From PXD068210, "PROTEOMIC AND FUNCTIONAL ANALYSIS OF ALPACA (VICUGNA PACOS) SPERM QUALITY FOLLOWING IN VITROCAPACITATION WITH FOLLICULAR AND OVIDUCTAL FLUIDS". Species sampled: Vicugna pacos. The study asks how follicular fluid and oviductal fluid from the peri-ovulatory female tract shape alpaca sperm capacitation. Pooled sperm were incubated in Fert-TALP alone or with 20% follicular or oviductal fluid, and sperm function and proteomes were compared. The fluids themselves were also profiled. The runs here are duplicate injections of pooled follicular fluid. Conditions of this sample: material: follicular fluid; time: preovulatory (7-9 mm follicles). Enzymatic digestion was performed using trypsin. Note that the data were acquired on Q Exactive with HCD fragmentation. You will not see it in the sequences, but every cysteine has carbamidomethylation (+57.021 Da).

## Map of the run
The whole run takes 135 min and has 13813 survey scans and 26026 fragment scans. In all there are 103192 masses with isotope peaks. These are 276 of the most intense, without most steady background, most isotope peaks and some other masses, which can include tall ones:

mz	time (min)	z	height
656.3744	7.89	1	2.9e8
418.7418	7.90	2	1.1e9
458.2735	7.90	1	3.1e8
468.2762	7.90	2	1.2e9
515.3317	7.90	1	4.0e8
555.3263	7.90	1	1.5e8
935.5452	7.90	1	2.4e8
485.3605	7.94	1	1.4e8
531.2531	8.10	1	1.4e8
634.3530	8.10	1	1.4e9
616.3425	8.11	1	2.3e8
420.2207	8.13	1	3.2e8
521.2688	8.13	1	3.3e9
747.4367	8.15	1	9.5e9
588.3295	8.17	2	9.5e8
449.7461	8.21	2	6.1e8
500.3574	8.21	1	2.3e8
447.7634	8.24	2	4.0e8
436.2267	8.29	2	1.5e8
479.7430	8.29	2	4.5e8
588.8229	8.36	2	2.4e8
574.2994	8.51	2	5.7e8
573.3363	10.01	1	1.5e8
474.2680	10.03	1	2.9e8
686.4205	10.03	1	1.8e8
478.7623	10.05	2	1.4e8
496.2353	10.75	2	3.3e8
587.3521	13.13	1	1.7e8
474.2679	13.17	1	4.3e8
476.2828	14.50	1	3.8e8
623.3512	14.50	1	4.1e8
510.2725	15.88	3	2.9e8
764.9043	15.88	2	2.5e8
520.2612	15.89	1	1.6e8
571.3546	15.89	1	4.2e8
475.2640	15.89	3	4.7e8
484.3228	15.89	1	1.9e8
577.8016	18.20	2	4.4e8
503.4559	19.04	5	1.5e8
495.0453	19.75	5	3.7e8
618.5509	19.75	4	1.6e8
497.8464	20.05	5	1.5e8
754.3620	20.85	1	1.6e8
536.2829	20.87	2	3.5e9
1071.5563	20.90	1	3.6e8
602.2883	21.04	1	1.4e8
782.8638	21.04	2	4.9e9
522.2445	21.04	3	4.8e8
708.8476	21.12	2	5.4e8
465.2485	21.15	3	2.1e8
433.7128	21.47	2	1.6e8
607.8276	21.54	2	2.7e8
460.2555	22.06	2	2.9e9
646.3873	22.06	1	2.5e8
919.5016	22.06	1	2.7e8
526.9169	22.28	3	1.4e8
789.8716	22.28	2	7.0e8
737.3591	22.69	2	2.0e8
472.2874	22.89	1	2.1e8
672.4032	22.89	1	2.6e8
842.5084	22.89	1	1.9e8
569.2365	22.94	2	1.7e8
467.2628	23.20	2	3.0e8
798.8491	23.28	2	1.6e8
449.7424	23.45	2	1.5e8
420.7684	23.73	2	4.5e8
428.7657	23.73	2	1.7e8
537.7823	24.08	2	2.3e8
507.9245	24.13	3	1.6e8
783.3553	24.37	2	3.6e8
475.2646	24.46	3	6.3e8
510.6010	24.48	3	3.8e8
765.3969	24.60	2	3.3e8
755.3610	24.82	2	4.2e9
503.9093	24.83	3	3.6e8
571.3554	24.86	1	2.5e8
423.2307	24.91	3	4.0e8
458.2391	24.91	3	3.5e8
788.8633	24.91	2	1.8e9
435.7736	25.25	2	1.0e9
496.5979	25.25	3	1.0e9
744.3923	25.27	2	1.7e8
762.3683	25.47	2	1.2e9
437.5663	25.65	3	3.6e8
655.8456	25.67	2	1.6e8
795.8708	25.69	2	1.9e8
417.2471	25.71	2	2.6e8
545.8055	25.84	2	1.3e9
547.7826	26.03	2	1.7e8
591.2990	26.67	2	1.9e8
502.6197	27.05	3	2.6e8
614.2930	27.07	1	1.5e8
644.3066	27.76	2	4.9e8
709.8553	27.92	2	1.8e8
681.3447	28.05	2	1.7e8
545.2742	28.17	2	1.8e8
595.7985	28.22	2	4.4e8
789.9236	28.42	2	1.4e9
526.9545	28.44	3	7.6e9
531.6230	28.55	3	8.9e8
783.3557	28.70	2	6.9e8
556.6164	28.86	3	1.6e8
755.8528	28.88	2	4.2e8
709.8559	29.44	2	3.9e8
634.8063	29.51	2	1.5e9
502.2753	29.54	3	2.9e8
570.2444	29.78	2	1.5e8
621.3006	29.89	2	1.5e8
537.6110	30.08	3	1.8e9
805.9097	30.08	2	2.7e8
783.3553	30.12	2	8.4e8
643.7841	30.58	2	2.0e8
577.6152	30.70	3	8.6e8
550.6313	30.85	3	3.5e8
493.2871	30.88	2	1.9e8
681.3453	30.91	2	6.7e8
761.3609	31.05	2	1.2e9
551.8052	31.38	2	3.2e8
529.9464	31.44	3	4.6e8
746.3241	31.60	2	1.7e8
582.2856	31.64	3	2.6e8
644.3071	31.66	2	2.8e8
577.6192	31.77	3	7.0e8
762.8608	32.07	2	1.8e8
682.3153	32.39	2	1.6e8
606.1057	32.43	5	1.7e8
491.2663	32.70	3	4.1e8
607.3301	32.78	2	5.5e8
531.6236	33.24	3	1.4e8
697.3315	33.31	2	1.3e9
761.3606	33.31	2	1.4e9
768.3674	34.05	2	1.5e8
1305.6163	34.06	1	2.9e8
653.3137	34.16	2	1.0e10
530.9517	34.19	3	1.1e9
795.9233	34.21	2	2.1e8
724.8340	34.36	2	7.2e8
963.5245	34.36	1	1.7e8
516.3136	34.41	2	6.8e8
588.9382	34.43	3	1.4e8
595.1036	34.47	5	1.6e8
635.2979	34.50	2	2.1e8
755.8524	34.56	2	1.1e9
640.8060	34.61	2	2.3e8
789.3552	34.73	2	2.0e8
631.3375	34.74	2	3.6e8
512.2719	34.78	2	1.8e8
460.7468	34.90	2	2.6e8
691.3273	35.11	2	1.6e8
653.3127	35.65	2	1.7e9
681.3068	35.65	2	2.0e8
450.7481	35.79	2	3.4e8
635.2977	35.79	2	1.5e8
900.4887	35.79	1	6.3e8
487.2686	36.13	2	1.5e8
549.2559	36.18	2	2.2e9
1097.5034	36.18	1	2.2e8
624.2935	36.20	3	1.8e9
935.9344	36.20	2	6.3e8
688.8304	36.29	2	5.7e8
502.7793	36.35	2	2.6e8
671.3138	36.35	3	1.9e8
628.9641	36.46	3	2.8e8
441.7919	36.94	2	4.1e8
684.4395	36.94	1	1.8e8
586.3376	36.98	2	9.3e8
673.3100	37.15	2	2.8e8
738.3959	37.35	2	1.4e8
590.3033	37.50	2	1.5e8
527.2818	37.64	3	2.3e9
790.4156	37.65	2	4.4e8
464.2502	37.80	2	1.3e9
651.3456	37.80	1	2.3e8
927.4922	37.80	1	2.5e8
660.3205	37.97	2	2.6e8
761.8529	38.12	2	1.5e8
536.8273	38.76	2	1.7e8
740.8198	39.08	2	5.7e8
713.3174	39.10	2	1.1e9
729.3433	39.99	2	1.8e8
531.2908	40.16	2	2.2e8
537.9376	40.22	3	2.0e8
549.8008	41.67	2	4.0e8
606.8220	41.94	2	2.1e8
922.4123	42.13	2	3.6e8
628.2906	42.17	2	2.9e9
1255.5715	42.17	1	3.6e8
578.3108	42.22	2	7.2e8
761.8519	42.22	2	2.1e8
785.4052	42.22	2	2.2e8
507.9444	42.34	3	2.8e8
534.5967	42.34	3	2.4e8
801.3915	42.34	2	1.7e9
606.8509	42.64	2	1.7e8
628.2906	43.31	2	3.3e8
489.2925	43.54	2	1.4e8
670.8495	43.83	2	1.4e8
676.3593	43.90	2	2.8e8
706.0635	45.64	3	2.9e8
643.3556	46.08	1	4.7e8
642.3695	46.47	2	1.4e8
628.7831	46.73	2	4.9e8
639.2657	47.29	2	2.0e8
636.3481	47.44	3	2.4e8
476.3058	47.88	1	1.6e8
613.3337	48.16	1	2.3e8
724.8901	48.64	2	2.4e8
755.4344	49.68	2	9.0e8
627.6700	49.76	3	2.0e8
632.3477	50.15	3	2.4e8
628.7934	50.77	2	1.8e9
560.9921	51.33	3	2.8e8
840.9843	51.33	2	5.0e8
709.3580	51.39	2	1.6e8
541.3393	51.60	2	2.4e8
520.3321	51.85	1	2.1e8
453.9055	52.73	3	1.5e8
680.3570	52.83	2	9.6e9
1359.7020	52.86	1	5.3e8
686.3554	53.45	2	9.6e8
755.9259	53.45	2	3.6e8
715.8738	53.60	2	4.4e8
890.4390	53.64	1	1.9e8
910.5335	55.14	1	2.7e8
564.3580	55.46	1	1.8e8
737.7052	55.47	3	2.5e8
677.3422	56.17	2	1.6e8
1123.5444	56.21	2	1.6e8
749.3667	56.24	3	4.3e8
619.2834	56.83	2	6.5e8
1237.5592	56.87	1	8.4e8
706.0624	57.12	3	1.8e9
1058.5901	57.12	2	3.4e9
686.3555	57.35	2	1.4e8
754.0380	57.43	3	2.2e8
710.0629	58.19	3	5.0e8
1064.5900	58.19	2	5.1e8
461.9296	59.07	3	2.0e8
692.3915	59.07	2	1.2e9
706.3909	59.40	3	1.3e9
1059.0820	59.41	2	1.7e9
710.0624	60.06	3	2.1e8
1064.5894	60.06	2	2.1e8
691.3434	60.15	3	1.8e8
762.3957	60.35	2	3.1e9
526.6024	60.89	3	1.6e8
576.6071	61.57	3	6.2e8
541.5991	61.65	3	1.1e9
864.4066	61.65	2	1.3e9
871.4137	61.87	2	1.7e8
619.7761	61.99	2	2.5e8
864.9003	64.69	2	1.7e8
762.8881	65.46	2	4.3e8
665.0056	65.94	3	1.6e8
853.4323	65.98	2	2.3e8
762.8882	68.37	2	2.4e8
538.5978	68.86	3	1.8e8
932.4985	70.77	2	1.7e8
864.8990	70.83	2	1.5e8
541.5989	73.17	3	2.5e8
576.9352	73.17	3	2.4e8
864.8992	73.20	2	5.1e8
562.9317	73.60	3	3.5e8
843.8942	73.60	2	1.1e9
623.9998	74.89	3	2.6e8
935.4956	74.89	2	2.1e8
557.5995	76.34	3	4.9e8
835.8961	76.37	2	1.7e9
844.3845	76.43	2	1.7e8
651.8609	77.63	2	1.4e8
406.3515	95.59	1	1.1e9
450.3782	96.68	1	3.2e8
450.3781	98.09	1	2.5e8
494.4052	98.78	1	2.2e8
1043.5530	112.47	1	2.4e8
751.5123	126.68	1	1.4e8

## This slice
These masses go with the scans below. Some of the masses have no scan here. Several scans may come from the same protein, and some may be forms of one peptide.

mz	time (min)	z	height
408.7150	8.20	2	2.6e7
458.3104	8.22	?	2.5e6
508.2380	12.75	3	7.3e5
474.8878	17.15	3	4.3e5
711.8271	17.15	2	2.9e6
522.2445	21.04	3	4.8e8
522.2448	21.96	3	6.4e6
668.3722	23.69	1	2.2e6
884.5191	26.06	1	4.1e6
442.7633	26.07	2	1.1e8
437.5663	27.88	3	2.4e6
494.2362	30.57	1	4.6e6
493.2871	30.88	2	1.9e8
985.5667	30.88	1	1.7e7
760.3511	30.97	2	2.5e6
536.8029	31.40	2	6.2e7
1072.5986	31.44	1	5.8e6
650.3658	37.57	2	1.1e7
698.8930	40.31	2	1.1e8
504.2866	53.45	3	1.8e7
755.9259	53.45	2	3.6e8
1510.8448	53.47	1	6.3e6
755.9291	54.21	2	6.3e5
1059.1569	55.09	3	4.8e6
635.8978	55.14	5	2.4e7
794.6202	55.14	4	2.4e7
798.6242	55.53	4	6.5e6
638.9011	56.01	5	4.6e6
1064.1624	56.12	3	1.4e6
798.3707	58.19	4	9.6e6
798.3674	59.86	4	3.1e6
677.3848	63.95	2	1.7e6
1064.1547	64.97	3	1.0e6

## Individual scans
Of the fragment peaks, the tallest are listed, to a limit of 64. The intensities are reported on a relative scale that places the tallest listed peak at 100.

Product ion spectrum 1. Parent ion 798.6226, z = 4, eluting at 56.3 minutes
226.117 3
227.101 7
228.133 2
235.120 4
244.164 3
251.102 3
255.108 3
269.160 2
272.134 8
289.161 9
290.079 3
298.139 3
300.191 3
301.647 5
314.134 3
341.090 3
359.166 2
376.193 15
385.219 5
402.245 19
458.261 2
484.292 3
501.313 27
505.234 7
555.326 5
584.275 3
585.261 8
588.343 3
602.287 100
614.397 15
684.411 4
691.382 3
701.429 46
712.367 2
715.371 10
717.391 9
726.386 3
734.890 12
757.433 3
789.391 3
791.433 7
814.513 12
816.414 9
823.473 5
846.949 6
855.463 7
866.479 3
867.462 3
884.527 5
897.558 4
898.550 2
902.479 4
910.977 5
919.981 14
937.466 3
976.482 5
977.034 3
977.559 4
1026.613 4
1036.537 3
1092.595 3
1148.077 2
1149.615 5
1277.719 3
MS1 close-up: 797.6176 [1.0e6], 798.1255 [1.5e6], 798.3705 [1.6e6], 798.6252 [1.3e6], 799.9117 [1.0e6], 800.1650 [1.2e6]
Explained peaks:
  289.161 y2+
  402.245 y3+
  501.313 y4+
  614.397 y5+
  701.429 y6+
  814.513 y7+
  1092.595 y9+
  272.134 y2-NH3+
  385.219 y3-NH3+
  484.292 y4-NH3+
  300.191 int(SLV)
  314.134 int(PES)
  359.166 int(SN[+0.9840]R)
  585.261 int(PESN[+0.9840]R)
Peptide: VGTKCCTLPESN[+0.9840]RM[+15.9949]SCAEDYLSLVLNR via the M+1 peak (70%); or VGTKCCTLPESNRM[+15.9949]SCAEDYLSLVLNR via the M+2 peak (15%)
The 1 Da shift has two readings: isotope or deamidation.
From: Albumin (ALB, A0A6I9IHM8)

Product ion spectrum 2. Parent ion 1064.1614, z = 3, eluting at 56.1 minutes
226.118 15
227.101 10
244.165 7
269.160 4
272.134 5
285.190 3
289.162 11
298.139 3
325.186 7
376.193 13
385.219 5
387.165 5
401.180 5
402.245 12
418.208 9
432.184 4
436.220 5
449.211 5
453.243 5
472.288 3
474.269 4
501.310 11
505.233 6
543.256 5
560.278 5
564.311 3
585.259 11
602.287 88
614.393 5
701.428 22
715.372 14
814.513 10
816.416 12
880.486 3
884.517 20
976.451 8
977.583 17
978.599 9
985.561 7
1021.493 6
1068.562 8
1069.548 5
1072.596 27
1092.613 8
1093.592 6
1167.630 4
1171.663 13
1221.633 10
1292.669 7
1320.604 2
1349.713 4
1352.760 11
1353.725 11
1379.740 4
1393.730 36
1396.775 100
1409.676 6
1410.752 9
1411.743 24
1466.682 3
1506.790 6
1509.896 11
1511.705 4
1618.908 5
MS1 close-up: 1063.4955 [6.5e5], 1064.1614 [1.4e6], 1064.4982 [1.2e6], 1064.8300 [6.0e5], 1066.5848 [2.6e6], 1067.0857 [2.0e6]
Explained peaks:
  289.162 y2+
  402.245 y3+
  501.310 y4+
  614.393 y5+
  701.428 y6+
  814.513 y7+
  977.583 y8+
  1092.613 y9+
  1221.633 y10+
  1292.669 y11+
  1466.682 y24++
  272.134 y2-NH3+
  385.219 y3-NH3+
Peptide: VGTKCCTLPESNRM[+15.9949]SCAEDYLSLVLNR via the M+1 peak (65%); or VGTKCCTLPESN[+0.9840]RM[+15.9949]SCAEDYLSLVLNR (20%)
The 1 Da shift has two readings: isotope or deamidation.
From: Albumin (ALB, A0A6I9IHM8)

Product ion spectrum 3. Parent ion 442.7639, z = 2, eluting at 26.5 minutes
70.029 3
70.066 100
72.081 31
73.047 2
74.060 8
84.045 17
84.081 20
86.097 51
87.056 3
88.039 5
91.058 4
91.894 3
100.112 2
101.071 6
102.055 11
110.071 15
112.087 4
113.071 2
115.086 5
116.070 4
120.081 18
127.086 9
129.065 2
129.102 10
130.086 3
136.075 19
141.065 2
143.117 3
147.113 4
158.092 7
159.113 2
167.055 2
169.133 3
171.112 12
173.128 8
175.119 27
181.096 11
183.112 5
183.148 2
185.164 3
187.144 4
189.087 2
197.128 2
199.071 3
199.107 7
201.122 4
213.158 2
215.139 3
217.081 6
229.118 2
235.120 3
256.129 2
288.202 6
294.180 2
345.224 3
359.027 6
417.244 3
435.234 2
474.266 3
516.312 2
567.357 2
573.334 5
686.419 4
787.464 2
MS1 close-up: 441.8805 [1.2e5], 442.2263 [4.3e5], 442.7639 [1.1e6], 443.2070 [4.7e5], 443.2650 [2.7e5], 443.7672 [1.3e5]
Explained peaks:
  175.119 y1+
  345.224 y3+
  474.266 y4+
  573.334 y5+
  686.419 y6+
  787.464 y7+
  199.107 b2+
  158.092 y1-NH3+
  181.096 b2-H2O+
  294.180 b3-H2O+
  171.112 a2+
  185.164 int(LV-CO)
  187.144 int(TL-CO)
  197.128 int(TL-H2O)
  201.122 int(VE-CO)
  213.158 int(LV)
  215.139 int(TL)
  229.118 int(VE)
  70.066 immonium P
  72.081 immonium V
  74.060 immonium T
  84.045 immonium E-H2O
  86.097 immonium L/I
  102.055 immonium E
  112.087 immonium R-NH3
Peptide: PTLVEVAR (99%)
From: Albumin (ALB, A0A6I9IHM8)

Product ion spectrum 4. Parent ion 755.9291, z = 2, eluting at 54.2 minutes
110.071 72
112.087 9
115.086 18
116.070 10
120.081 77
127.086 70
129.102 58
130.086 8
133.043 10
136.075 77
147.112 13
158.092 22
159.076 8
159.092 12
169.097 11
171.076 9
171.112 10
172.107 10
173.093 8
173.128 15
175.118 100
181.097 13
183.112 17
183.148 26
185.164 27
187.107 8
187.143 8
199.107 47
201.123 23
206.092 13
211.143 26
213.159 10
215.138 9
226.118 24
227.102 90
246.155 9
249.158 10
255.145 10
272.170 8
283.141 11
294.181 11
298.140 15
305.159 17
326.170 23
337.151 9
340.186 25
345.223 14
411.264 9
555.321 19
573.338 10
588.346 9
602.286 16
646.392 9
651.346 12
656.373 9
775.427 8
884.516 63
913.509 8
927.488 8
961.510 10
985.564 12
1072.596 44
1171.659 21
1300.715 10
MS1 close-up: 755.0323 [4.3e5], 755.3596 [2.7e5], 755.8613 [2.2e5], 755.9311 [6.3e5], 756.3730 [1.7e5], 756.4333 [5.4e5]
Compared with scan 3, the neutral mass is about 626.33 Da heavier. Shared peaks include that scan's y1+, y3+ and y5+.
Explained peaks:
  175.118 y1+
  246.155 y2+
  345.223 y3+
  573.338 y5+
  884.516 y8+
  985.564 y9+
  1072.596 y10+
  1171.659 y11+
  1300.715 y12+
  211.143 b2+
  340.186 b3+
  158.092 y1-NH3+
  555.321 y5-H2O+
  183.148 a2+
  326.170 int(PQ[+0.9840]V)
  112.087 immonium R-NH3
Peptide: LPQ[+0.9840]VSTPTLVEVAR (99%)
From: Albumin (ALB, A0A6I9IHM8)

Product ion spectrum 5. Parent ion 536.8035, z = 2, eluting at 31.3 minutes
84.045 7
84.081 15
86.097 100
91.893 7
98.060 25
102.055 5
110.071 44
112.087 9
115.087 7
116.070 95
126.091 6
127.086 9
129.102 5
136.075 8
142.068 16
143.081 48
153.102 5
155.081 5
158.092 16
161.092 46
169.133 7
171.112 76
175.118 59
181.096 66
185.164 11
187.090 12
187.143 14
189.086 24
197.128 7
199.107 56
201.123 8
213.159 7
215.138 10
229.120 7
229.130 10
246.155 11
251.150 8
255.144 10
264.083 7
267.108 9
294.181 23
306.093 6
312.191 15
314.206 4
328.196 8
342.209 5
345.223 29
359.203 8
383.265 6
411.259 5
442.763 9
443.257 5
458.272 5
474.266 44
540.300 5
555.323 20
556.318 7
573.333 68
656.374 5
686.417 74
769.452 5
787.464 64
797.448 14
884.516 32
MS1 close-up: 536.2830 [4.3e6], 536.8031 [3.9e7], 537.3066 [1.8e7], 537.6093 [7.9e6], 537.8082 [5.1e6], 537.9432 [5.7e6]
Against scan 3, this peptide measures about 188.08 Da heavier. The peaks in common include scan 3's y1+, y3+, y4+, y5+, y6+ and y7+.
Explained peaks:
  175.118 y1+
  246.155 y2+
  345.223 y3+
  474.266 y4+
  573.333 y5+
  686.417 y6+
  787.464 y7+
  884.516 y8+
  442.763 y8++
  189.086 b2+
  158.092 y1-NH3+
  229.130 y2-NH3+
  328.196 y3-NH3+
  555.323 y5-H2O+
  769.452 y7-H2O+
  161.092 a2+
  171.112 int(VA)
  181.096 int(TP-H2O)
  185.164 int(LV-CO)
  187.143 int(TL-CO)
  197.128 int(TL-H2O)
  199.107 int(TP)
  201.123 int(VE-CO)
  213.159 int(LV)
  215.138 int(TL)
  229.120 int(VE)
  294.181 int(PTL-H2O)
  312.191 int(PTL)
  314.206 int(TLV)
  411.259 int(PTLV)
  540.300 int(PTLVE)
  84.045 immonium E-H2O
  86.097 immonium L/I
  102.055 immonium E
  112.087 immonium R-NH3
Peptide: STPTLVEVAR (99%)
From: Albumin (ALB, A0A6I9IHM8)

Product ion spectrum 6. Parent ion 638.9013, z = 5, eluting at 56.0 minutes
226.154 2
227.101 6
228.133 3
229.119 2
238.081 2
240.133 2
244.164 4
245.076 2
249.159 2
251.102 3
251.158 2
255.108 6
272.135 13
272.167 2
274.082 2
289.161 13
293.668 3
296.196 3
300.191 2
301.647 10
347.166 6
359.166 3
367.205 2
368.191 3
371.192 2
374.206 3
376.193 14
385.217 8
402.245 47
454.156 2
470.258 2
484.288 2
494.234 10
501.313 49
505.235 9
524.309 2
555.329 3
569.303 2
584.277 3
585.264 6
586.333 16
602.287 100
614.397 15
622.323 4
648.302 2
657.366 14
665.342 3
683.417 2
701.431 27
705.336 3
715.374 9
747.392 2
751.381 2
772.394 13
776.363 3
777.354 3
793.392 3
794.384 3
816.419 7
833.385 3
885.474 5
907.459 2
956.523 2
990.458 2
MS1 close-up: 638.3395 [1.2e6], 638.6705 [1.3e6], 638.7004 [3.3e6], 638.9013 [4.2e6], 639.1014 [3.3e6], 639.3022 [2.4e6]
Explained peaks:
  289.161 y2+
  402.245 y3+
  501.313 y4+
  251.158 y4++
  614.397 y5+
  701.431 y6+
  272.135 y2-NH3+
  385.217 y3-NH3+
  484.288 y4-NH3+
  683.417 y6-H2O+
  240.133 b3-H2O+
  300.191 int(SLV)
  584.277 int(PESNR)
Peptide: VGTKCCTLPESNRM[+15.9949]SCAEDYLSLVLNR via the M+1 peak (55%)
From: Albumin (ALB, A0A6I9IHM8), if the peptide is right

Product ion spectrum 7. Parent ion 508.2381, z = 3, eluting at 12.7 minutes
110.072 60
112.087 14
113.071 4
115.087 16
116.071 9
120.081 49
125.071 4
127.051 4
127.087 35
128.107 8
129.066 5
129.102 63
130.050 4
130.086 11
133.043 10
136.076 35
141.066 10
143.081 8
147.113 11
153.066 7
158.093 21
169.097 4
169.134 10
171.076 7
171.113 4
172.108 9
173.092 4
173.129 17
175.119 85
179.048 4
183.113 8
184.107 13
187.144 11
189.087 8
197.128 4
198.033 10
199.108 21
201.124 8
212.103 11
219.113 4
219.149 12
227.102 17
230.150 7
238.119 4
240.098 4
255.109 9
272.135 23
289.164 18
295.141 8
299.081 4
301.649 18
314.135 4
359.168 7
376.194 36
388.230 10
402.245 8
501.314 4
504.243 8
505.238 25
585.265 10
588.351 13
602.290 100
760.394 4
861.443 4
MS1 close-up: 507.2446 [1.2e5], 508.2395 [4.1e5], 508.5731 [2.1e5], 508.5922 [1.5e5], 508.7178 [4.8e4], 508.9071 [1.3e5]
Explained peaks:
  175.119 y1+
  289.164 y2+
  376.194 y3+
  505.238 y4+
  602.290 y5+
  301.649 y5++
  158.093 y1-NH3+
  272.135 y2-NH3+
  359.168 y3-NH3+
  585.265 y5-NH3+
  129.102 a2+
  230.150 a3+
  199.108 int(PE-CO)
  227.102 int(PE)
  314.135 int(PES)
  112.087 immonium R-NH3
  133.043 immonium C(cam)
Peptide: VGTKCCTLPESNR via the M+1 peak (70%)
From: Albumin (ALB, A0A6I9IHM8), if the peptide is right

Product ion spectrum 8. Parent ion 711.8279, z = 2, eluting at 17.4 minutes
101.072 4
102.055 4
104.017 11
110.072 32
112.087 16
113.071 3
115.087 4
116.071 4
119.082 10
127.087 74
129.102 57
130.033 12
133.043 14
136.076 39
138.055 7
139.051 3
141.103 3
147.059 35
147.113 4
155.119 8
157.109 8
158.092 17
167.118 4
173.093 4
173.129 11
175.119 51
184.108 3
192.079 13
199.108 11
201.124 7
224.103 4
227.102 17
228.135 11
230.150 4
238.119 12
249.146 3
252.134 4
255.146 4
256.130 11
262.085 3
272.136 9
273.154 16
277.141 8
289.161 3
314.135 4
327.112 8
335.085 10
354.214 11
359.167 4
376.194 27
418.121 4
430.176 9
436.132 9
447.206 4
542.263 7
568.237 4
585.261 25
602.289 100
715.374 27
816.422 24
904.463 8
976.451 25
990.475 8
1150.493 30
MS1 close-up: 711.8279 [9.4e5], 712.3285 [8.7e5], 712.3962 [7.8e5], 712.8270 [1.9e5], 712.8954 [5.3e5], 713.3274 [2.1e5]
Explained peaks:
  175.119 y1+
  289.161 y2+
  376.194 y3+
  602.289 y5+
  715.374 y6+
  816.422 y7+
  976.451 y8+
  447.206 b4+
  157.109 y1-H2O+
  158.092 y1-NH3+
  272.136 y2-NH3+
  359.167 y3-NH3+
  585.261 y5-NH3+
  430.176 b4-NH3+
  314.135 int(PES)
  102.055 immonium E
  112.087 immonium R-NH3
  133.043 immonium C(cam)
Peptide: GTKCCTLPESNR (99%)
From: Albumin (ALB, A0A6I9IHM8)

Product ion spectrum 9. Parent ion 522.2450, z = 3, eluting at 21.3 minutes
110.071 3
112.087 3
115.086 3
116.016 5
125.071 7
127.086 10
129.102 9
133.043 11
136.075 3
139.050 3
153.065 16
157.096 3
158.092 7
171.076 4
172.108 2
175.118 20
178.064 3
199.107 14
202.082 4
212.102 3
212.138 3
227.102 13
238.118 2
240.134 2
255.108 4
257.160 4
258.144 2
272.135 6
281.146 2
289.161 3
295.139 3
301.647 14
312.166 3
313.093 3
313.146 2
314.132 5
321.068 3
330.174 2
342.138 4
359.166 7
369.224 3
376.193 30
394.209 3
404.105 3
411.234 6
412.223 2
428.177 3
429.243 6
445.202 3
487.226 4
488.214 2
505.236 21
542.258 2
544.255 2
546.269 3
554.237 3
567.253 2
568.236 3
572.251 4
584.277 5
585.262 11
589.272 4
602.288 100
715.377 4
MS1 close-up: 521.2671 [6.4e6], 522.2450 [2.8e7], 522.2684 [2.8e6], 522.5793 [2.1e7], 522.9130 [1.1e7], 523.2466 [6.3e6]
Explained peaks: no ion series assigned
Peptide: unidentified

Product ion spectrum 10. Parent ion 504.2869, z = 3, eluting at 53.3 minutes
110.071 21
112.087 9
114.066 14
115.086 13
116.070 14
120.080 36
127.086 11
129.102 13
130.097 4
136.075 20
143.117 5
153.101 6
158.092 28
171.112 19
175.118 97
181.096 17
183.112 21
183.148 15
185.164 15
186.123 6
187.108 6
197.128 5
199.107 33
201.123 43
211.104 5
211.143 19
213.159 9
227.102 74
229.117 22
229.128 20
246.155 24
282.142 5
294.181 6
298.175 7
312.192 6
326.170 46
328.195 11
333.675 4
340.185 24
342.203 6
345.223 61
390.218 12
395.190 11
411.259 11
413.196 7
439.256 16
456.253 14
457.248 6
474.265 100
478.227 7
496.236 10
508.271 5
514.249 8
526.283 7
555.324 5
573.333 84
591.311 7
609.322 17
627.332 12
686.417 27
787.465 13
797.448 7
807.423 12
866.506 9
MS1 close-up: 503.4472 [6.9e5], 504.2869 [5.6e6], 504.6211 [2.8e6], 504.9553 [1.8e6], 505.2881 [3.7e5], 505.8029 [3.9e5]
Same neutral mass as scan 4, at another charge. Recurring here: scan 4's b2+, b3+, y1+, y2+, y3+ and y5+.
Explained peaks:
  175.118 y1+
  246.155 y2+
  345.223 y3+
  474.265 y4+
  573.333 y5+
  686.417 y6+
  787.465 y7+
  211.143 b2+
  340.185 b3+
  439.256 b4+
  526.283 b5+
  627.332 b6+
  158.092 y1-NH3+
  229.128 y2-NH3+
  328.195 y3-NH3+
  456.253 y4-H2O+
  555.324 y5-H2O+
  866.506 y8-H2O+
  508.271 b5-H2O+
  609.322 b6-H2O+
  807.423 b8-H2O+
  183.148 a2+
  312.192 a3+
  411.259 a4+
  143.117 int(VA-CO)
  171.112 int(VA)
  181.096 int(TP-H2O)
  185.164 int(LV-CO)
  187.108 int(VS)
  199.107 int(TP)
  201.123 int(Q[+0.9840]V-CO)
  213.159 int(LV)
  227.102 int(PQ[+0.9840])
  229.117 int(Q[+0.9840]V)
  326.170 int(PQ[+0.9840]V)
  342.203 int(LVE)
  514.249 int(PQ[+0.9840]VST)
  112.087 immonium R-NH3
Peptide: LPQ[+0.9840]VSTPTLVEVAR (99%)
From: Albumin (ALB, A0A6I9IHM8)

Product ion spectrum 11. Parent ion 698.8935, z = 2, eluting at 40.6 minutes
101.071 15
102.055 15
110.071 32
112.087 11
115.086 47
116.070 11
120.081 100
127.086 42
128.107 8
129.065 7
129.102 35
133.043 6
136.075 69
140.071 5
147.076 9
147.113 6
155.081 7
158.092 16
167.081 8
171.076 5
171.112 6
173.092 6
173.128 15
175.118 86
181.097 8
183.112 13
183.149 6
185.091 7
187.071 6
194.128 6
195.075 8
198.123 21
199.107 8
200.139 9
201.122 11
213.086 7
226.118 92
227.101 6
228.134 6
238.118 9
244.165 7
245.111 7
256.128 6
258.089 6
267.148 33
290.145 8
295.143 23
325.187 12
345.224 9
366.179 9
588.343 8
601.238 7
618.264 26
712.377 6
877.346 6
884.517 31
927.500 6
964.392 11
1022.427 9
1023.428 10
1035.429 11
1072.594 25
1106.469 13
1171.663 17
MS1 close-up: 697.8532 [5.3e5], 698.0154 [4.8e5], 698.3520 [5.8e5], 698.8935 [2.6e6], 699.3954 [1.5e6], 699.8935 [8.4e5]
Against scan 5, the neutral mass is about 324.18 Da heavier. Shared peaks include that scan's y1+, y3+ and y8+.
Explained peaks:
  175.118 y1+
  345.224 y3+
  884.517 y8+
  1072.594 y10+
  1171.663 y11+
  226.118 b2+
  325.187 b3+
  158.092 y1-NH3+
  198.123 a2+
  101.071 immonium Q
  102.055 immonium E
  112.087 immonium R-NH3
Peptide: PQVSTPTLVEVAR (70%)
From: Albumin (ALB, A0A6I9IHM8), if the peptide is right

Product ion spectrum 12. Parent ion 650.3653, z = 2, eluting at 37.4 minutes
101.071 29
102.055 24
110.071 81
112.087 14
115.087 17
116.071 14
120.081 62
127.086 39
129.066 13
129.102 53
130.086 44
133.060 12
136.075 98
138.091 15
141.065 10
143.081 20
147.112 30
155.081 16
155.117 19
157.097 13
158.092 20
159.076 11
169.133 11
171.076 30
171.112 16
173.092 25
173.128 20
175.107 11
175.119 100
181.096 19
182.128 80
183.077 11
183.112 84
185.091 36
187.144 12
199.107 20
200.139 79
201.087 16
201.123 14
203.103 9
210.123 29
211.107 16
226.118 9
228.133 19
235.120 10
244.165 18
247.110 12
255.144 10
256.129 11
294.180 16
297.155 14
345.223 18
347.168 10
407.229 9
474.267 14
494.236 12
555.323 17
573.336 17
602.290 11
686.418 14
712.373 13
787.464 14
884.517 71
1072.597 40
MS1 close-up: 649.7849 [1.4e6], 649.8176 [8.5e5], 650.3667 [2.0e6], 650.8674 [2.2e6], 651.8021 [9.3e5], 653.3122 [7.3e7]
Against scan 5, this peptide measures about 227.12 Da heavier. The peaks in common include scan 5's y1+, y3+, y4+, y5+, y6+, y7+ and y8+.
Explained peaks:
  175.119 y1+
  345.223 y3+
  474.267 y4+
  573.336 y5+
  686.418 y6+
  787.464 y7+
  884.517 y8+
  1072.597 y10+
  228.133 b2+
  158.092 y1-NH3+
  555.323 y5-H2O+
  210.123 b2-H2O+
  211.107 b2-NH3+
  297.155 b3-H2O+
  101.071 a1+
  200.139 a2+
  102.055 immonium E
  112.087 immonium R-NH3
Peptide: QVSTPTLVEVAR (99%)
From: Albumin (ALB, A0A6I9IHM8)

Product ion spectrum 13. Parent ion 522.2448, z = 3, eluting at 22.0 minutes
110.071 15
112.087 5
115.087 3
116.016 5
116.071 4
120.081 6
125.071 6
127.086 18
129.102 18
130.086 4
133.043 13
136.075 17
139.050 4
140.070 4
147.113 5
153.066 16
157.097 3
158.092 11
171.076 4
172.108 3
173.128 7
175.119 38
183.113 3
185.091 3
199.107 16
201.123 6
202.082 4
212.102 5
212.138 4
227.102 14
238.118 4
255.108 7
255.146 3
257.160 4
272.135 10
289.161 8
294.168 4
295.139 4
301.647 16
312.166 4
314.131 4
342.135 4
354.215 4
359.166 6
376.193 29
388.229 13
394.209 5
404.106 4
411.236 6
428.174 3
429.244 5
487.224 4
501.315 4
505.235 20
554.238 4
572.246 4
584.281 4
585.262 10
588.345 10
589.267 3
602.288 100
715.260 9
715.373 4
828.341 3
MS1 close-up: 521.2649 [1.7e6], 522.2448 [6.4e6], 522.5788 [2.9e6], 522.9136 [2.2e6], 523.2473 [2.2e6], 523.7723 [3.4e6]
Against scan 8, this peptide measures about 142.07 Da heavier. The peaks in common include that scan's y1+, y2+, y3+, y5+ and y6+.
Explained peaks:
  175.119 y1+
  289.161 y2+
  376.193 y3+
  505.235 y4+
  602.288 y5+
  301.647 y5++
  715.373 y6+
  157.097 b2+
  429.244 b4+
  295.139 b5++
  158.092 y1-NH3+
  272.135 y2-NH3+
  359.166 y3-NH3+
  487.224 y4-H2O+
  584.281 y5-H2O+
  585.262 y5-NH3+
  411.236 b4-H2O+
  572.246 b5-NH3+
  129.102 a2+
  199.107 int(PE-CO)
  202.082 int(SN)
  227.102 int(PE)
  314.131 int(PES)
  428.174 int(PESN)
  112.087 immonium R-NH3
  133.043 immonium C(cam)
Peptide: VGTK[+43.0058]CCTLPESNR (85%)
From: Albumin (ALB, A0A6I9IHM8)

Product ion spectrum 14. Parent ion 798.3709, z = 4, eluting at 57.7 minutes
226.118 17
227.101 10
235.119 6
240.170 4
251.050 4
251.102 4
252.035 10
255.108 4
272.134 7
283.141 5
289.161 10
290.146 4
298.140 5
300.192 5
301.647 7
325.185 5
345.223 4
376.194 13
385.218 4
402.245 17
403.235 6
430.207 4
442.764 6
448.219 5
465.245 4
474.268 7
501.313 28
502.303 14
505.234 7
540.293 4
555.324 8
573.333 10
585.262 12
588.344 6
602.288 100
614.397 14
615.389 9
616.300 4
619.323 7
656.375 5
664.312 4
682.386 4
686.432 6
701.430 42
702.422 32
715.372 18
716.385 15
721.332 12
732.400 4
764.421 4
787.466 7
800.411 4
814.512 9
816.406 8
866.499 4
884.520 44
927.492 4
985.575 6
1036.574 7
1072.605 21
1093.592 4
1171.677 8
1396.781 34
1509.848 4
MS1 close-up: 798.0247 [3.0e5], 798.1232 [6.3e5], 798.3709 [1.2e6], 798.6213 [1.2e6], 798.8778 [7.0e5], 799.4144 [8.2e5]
Explained peaks:
  290.146 y2+
  403.235 y3+
  502.303 y4+
  615.389 y5+
  702.422 y6+
  1093.592 y9+
Peptide: VGTKCCTLPESNRM[+15.9949]SCAEDYLSLVLN[+0.9840]R (30%); or VGTKCCTLPESN[+0.9840]RM[+15.9949]SCAEDYLSLVLNR (15%)
Positional isomers that this scan does not fully resolve.
From: Albumin (ALB, A0A6I9IHM8), if the peptide is right

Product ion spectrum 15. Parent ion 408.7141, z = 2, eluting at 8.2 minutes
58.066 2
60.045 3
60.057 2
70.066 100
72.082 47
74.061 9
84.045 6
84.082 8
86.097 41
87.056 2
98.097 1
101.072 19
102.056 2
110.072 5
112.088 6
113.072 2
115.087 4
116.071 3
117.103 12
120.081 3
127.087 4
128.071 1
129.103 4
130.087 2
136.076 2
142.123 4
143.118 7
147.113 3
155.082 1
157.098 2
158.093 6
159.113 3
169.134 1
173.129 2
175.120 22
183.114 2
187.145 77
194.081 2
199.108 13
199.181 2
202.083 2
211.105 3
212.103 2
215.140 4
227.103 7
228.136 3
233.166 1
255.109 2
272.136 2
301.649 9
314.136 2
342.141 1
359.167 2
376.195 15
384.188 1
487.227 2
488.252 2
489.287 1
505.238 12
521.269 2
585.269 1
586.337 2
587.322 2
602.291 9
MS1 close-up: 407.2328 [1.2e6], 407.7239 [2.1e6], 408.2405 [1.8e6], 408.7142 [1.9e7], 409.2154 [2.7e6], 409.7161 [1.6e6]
Against scan 8, the neutral mass is about 606.23 Da lighter. Shared peaks include that scan's y1+, y3+ and y5+.
Explained peaks:
  175.120 y1+
  376.195 y3+
  505.238 y4+
  602.291 y5+
  301.649 y5++
  215.140 b2+
  158.093 y1-NH3+
  272.136 y2-NH3+
  359.167 y3-NH3+
  487.227 y4-H2O+
  585.269 y5-NH3+
  74.061 a1+
  187.145 a2+
  199.108 int(PE-CO)
  202.083 int(SN)
  227.103 int(PE)
  314.136 int(PES)
  60.045 immonium S
  70.066 immonium P
  84.045 immonium E-H2O
  86.097 immonium L/I
  87.056 immonium N
  102.056 immonium E
  112.088 immonium R-NH3
Peptide: TLPESNR (90%)
From: Albumin (ALB, A0A6I9IHM8)

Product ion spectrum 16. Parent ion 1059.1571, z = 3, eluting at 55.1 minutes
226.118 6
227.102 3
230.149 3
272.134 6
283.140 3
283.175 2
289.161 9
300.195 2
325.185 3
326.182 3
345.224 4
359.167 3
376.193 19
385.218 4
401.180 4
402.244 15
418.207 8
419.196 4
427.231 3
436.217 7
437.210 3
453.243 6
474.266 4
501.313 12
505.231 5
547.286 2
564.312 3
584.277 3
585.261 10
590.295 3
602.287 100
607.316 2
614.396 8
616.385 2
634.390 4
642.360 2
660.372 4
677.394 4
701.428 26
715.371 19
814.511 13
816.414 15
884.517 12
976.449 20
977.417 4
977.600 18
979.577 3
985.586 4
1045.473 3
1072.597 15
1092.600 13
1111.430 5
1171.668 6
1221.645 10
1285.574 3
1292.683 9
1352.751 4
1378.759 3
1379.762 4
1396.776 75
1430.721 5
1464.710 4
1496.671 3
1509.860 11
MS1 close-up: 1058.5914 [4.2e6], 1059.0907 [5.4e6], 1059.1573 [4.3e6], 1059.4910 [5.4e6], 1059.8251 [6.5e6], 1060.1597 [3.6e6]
Explained peaks:
  289.161 y2+
  402.244 y3+
  501.313 y4+
  614.396 y5+
  701.428 y6+
  814.511 y7+
  1092.600 y9+
  1221.645 y10+
  1292.683 y11+
  977.417 b17++
  272.134 y2-NH3+
  385.218 y3-NH3+
  230.149 a3+
  359.167 int(SN[+0.9840]R)
  585.261 int(PESN[+0.9840]R)
Peptide: VGTKCCTLPESN[+0.9840]RMSCAEDYLSLVLNR via the M+1 peak (90%)
From: Albumin (ALB, A0A6I9IHM8)

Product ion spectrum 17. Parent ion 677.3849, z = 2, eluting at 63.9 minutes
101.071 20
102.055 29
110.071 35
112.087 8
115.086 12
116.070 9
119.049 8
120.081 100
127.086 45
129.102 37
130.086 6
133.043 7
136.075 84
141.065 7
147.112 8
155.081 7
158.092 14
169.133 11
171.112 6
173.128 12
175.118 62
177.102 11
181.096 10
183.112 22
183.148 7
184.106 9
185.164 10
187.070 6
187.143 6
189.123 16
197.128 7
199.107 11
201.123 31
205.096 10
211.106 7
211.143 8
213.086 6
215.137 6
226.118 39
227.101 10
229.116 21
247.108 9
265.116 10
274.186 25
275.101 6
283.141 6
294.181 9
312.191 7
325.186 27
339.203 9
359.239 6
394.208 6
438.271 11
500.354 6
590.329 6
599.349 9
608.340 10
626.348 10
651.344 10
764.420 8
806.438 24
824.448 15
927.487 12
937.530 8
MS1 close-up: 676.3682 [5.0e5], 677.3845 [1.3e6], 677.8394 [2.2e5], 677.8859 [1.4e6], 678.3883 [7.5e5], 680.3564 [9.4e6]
Explained peaks:
  189.123 y2+
  211.143 b2+
  339.203 b3+
  438.271 b4+
  626.348 b6+
  824.448 b8+
  937.530 b9+
  171.112 y2-H2O+
  608.340 b6-H2O+
  806.438 b8-H2O+
  183.148 a2+
  101.071 immonium Q
  102.055 immonium E
Peptide: LPQVSTPTLVEVA (90%)
From: Albumin (ALB, A0A6I9IHM8)

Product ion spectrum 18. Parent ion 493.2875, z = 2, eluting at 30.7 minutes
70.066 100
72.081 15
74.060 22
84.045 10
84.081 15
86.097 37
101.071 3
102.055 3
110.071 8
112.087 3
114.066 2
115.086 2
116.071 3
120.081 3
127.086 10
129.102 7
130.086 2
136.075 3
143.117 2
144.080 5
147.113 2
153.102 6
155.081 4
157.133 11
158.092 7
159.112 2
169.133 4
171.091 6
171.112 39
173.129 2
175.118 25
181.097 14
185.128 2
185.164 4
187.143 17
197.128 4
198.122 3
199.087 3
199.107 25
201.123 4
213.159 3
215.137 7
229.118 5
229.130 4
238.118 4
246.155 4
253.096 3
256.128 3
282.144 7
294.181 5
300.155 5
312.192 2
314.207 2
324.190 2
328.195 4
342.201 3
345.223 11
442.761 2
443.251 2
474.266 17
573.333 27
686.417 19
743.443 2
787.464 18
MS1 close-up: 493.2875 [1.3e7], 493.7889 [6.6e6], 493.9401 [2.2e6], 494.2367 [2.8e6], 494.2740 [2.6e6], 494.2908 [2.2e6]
Compared with scan 5, this peptide measures about 87.03 Da lighter. Shared peaks include that scan's y1+, y2+, y3+, y4+, y5+, y6+, y7+ and y8++.
Explained peaks:
  175.118 y1+
  246.155 y2+
  345.223 y3+
  474.266 y4+
  573.333 y5+
  686.417 y6+
  787.464 y7+
  442.761 y8++
  199.107 b2+
  300.155 b3+
  158.092 y1-NH3+
  229.130 y2-NH3+
  328.195 y3-NH3+
  181.097 b2-H2O+
  282.144 b3-H2O+
  74.060 a1+
  171.112 a2+
  185.164 int(LV-CO)
  187.143 int(TL-CO)
  197.128 int(TL-H2O)
  201.123 int(VE-CO)
  213.159 int(LV)
  215.137 int(TL)
  229.118 int(VE)
  294.181 int(PTL-H2O)
  312.192 int(PTL)
  314.207 int(TLV)
  324.190 int(LVE-H2O)
  342.201 int(LVE)
  443.251 int(TLVE)
  70.066 immonium P
  72.081 immonium V
  84.045 immonium E-H2O
  86.097 immonium L/I
  102.055 immonium E
  112.087 immonium R-NH3
Peptide: TPTLVEVAR (99%)
From: Albumin (ALB, A0A6I9IHM8)

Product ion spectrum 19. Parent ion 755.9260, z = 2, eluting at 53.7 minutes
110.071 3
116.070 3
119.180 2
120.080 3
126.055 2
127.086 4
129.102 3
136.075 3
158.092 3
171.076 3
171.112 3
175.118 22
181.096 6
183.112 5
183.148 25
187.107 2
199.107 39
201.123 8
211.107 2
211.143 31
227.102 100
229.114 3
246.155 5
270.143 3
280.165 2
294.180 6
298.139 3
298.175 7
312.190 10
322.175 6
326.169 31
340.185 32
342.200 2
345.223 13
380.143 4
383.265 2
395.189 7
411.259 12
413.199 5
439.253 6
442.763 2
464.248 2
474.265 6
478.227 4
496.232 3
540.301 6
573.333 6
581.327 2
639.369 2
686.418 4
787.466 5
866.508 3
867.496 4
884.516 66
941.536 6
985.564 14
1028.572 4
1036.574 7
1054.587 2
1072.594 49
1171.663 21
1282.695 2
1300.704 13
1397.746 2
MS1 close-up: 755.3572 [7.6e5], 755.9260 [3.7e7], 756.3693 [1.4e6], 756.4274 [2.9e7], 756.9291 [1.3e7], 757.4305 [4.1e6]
The same neutral mass as scan 10, at another charge and at about the same time. Recurring here: scan 10's b4+, y1+, y2+, y3+, y4+, y5+, y6+ and y7+.
Explained peaks:
  175.118 y1+
  246.155 y2+
  345.223 y3+
  474.265 y4+
  573.333 y5+
  686.418 y6+
  787.466 y7+
  884.516 y8+
  442.763 y8++
  985.564 y9+
  1072.594 y10+
  1171.663 y11+
  1300.704 y12+
  1397.746 y13+
  211.143 b2+
  340.185 b3+
  439.253 b4+
  158.092 y1-NH3+
  866.508 y8-H2O+
  867.496 y8-NH3+
  1054.587 y10-H2O+
  1282.695 y12-H2O+
  322.175 b3-H2O+
  183.148 a2+
  312.190 a3+
  411.259 a4+
  171.112 int(VA)
  181.096 int(TP-H2O)
  187.107 int(VS)
  199.107 int(TP)
  227.102 int(PQ[+0.9840])
  326.169 int(PQ[+0.9840]V)
  342.200 int(LVE)
  413.199 int(PQ[+0.9840]VS)
  540.301 int(PTLVE)
  639.369 int(PTLVEV)
Peptide: LPQ[+0.9840]VSTPTLVEVAR (99%)
From: Albumin (ALB, A0A6I9IHM8)

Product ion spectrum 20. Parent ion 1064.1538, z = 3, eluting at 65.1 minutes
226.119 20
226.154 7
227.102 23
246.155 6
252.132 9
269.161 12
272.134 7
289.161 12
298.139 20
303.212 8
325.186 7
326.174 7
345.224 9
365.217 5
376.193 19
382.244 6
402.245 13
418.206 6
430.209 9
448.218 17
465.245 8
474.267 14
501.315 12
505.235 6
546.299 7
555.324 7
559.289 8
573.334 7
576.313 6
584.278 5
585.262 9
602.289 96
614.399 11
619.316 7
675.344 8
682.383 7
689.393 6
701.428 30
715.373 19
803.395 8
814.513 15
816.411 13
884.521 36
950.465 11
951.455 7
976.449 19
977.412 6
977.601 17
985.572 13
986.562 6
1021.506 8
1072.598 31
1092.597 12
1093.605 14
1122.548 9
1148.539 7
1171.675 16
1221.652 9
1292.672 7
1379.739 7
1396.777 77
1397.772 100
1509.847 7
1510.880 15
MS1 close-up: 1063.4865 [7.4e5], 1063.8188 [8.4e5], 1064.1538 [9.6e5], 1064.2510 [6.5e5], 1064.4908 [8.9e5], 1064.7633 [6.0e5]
Explained peaks:
  289.161 y2+
  402.245 y3+
  501.315 y4+
  614.399 y5+
  701.428 y6+
  814.513 y7+
  1092.597 y9+
  1221.652 y10+
  1292.672 y11+
  272.134 y2-NH3+
  1093.605 y9+ 13C
Peptide: VGTKCCTLPESN[+0.9840]RM[+15.9949]SCAEDYLSLVLNR (75%); or VGTKCCTLPESNRM[+15.9949]SCAEDYLSLVLNR via the M+1 peak (15%)
The 1 Da shift has two readings: isotope or deamidation.
From: Albumin (ALB, A0A6I9IHM8)

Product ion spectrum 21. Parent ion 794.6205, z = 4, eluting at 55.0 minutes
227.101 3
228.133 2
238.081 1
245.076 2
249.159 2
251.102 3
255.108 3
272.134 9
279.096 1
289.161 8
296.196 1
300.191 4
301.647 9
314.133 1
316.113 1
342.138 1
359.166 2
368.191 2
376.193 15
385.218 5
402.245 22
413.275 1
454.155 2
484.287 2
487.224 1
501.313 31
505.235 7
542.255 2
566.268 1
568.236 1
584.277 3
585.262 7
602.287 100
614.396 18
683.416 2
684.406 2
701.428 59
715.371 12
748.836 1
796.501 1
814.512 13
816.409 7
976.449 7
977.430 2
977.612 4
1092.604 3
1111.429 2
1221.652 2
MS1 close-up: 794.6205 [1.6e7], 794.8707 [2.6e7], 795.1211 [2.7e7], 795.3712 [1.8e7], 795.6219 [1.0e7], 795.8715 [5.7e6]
Explained peaks:
  289.161 y2+
  402.245 y3+
  501.313 y4+
  614.396 y5+
  701.428 y6+
  814.512 y7+
  1092.604 y9+
  1221.652 y10+
  272.134 y2-NH3+
  385.218 y3-NH3+
  484.287 y4-NH3+
  683.416 y6-H2O+
  684.406 y6-NH3+
  796.501 y7-H2O+
  227.101 int(PE)
  228.133 int(LN)
  245.076 int(ED)
  251.102 int(DY-CO)
  279.096 int(DY)
  300.191 int(SLV)
  314.133 int(PES)
  316.113 int(AED)
  359.166 int(SN[+0.9840]R)
  413.275 int(LSLV)
  585.262 int(PESN[+0.9840]R)
Peptide: VGTKCCTLPESN[+0.9840]RMSCAEDYLSLVLNR via the M+1 peak (85%); or VGTKCCTLPESNRMSCAEDYLSLVLNR via the M+2 peak (5%)
The 1 Da shift has two readings: isotope or deamidation.
From: Albumin (ALB, A0A6I9IHM8)

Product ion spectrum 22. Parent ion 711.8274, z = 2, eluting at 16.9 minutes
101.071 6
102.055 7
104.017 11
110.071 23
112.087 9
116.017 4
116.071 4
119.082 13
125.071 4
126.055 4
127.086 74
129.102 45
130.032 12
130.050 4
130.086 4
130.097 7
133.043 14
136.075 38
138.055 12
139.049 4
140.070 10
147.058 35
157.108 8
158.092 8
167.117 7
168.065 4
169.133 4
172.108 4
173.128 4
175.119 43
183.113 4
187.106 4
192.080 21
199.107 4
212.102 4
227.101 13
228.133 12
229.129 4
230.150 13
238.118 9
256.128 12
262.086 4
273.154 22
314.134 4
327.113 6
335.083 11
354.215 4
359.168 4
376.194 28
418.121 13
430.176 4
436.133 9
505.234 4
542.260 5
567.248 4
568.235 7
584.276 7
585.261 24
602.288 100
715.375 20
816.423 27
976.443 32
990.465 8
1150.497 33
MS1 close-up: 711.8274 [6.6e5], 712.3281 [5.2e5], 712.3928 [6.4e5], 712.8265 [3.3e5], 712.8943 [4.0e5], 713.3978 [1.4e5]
The same precursor as scan 8. Recurring here: scan 8's y1+, y3+, y5+, y6+, y7+ and y8+.
Explained peaks:
  175.119 y1+
  376.194 y3+
  505.234 y4+
  602.288 y5+
  715.375 y6+
  816.423 y7+
  976.443 y8+
  157.108 y1-H2O+
  158.092 y1-NH3+
  359.168 y3-NH3+
  584.276 y5-H2O+
  585.261 y5-NH3+
  430.176 b4-NH3+
  314.134 int(PES)
  102.055 immonium E
  112.087 immonium R-NH3
  133.043 immonium C(cam)
Peptide: GTKCCTLPESNR (99%)
From: Albumin (ALB, A0A6I9IHM8)

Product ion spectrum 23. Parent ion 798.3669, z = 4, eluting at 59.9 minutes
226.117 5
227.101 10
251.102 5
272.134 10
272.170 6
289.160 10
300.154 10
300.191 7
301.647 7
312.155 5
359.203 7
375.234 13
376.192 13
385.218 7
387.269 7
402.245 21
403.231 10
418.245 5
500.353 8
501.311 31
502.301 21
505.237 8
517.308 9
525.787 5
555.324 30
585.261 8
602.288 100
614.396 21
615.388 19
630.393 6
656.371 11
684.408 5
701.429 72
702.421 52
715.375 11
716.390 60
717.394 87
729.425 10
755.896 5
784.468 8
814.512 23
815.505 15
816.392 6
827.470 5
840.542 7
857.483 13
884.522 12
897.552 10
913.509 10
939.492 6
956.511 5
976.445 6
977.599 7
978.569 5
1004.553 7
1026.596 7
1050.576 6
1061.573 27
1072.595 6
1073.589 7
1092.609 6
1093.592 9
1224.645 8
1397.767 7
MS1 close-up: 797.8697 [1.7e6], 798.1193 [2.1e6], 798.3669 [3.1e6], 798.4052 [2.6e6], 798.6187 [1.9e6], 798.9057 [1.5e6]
Explained peaks:
  403.231 y3+
  502.301 y4+
  615.388 y5+
  702.421 y6+
  815.505 y7+
  978.569 y8+
  1093.592 y9+
  684.408 y6-H2O+
Peptide: VGTKCCTLPESNRM[+15.9949]SCAEDYLSLVLN[+0.9840]R (60%)
From: Albumin (ALB, A0A6I9IHM8), if the peptide is right

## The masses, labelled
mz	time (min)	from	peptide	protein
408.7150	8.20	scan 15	TLPESNR	ALB
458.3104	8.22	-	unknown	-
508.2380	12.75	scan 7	VGTKCCTLPESNR via the M+1 peak (uncertain)	ALB, if the peptide is right
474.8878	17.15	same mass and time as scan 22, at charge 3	GTKCCTLPESNR	ALB
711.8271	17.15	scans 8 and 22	GTKCCTLPESNR	ALB
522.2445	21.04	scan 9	unknown	-
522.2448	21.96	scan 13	VGTK[+43.0058]CCTLPESNR	ALB
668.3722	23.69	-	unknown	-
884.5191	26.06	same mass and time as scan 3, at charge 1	PTLVEVAR	ALB
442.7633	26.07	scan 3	PTLVEVAR	ALB
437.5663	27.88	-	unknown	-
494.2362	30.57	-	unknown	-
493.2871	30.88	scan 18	TPTLVEVAR	ALB
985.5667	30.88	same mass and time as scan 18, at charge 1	TPTLVEVAR	ALB
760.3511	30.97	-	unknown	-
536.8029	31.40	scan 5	STPTLVEVAR	ALB
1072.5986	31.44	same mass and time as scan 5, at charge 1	STPTLVEVAR	ALB
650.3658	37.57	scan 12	QVSTPTLVEVAR	ALB
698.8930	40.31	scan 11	PQVSTPTLVEVAR (uncertain)	ALB, if the peptide is right
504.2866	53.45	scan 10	LPQ[+0.9840]VSTPTLVEVAR	ALB
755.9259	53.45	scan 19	LPQ[+0.9840]VSTPTLVEVAR	ALB
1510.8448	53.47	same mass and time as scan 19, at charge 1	LPQ[+0.9840]VSTPTLVEVAR	ALB
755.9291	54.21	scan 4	LPQ[+0.9840]VSTPTLVEVAR	ALB
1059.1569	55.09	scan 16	VGTKCCTLPESN[+0.9840]RMSCAEDYLSLVLNR via the M+1 peak	ALB
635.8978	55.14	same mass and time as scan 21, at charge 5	VGTKCCTLPESN[+0.9840]RMSCAEDYLSLVLNR via the M+1 peak	ALB
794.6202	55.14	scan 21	VGTKCCTLPESN[+0.9840]RMSCAEDYLSLVLNR via the M+1 peak	ALB
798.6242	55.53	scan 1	VGTKCCTLPESN[+0.9840]RM[+15.9949]SCAEDYLSLVLNR via the M+1 peak (uncertain)	ALB
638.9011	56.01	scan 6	VGTKCCTLPESNRM[+15.9949]SCAEDYLSLVLNR via the M+1 peak (uncertain)	ALB, if the peptide is right
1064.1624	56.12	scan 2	VGTKCCTLPESNRM[+15.9949]SCAEDYLSLVLNR via the M+1 peak (uncertain)	ALB
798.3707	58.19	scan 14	VGTKCCTLPESNRM[+15.9949]SCAEDYLSLVLN[+0.9840]R (only a guess)	ALB, if the peptide is right
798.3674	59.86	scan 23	VGTKCCTLPESNRM[+15.9949]SCAEDYLSLVLN[+0.9840]R (uncertain)	ALB, if the peptide is right
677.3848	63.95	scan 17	LPQVSTPTLVEVA	ALB
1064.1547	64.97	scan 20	VGTKCCTLPESN[+0.9840]RM[+15.9949]SCAEDYLSLVLNR (uncertain)	ALB

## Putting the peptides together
- Scans 1, 2, 3, 4, 5, 8, 10, 12, 13, 15, 16, 17, 18, 19, 20, 21 and 22: 10 peptides of Albumin (ALB, A0A6I9IHM8). These scans cover residues 438-451 and 456-482 of its 607 residues. Scans 6, 7, 11, 14 and 23 may belong here too.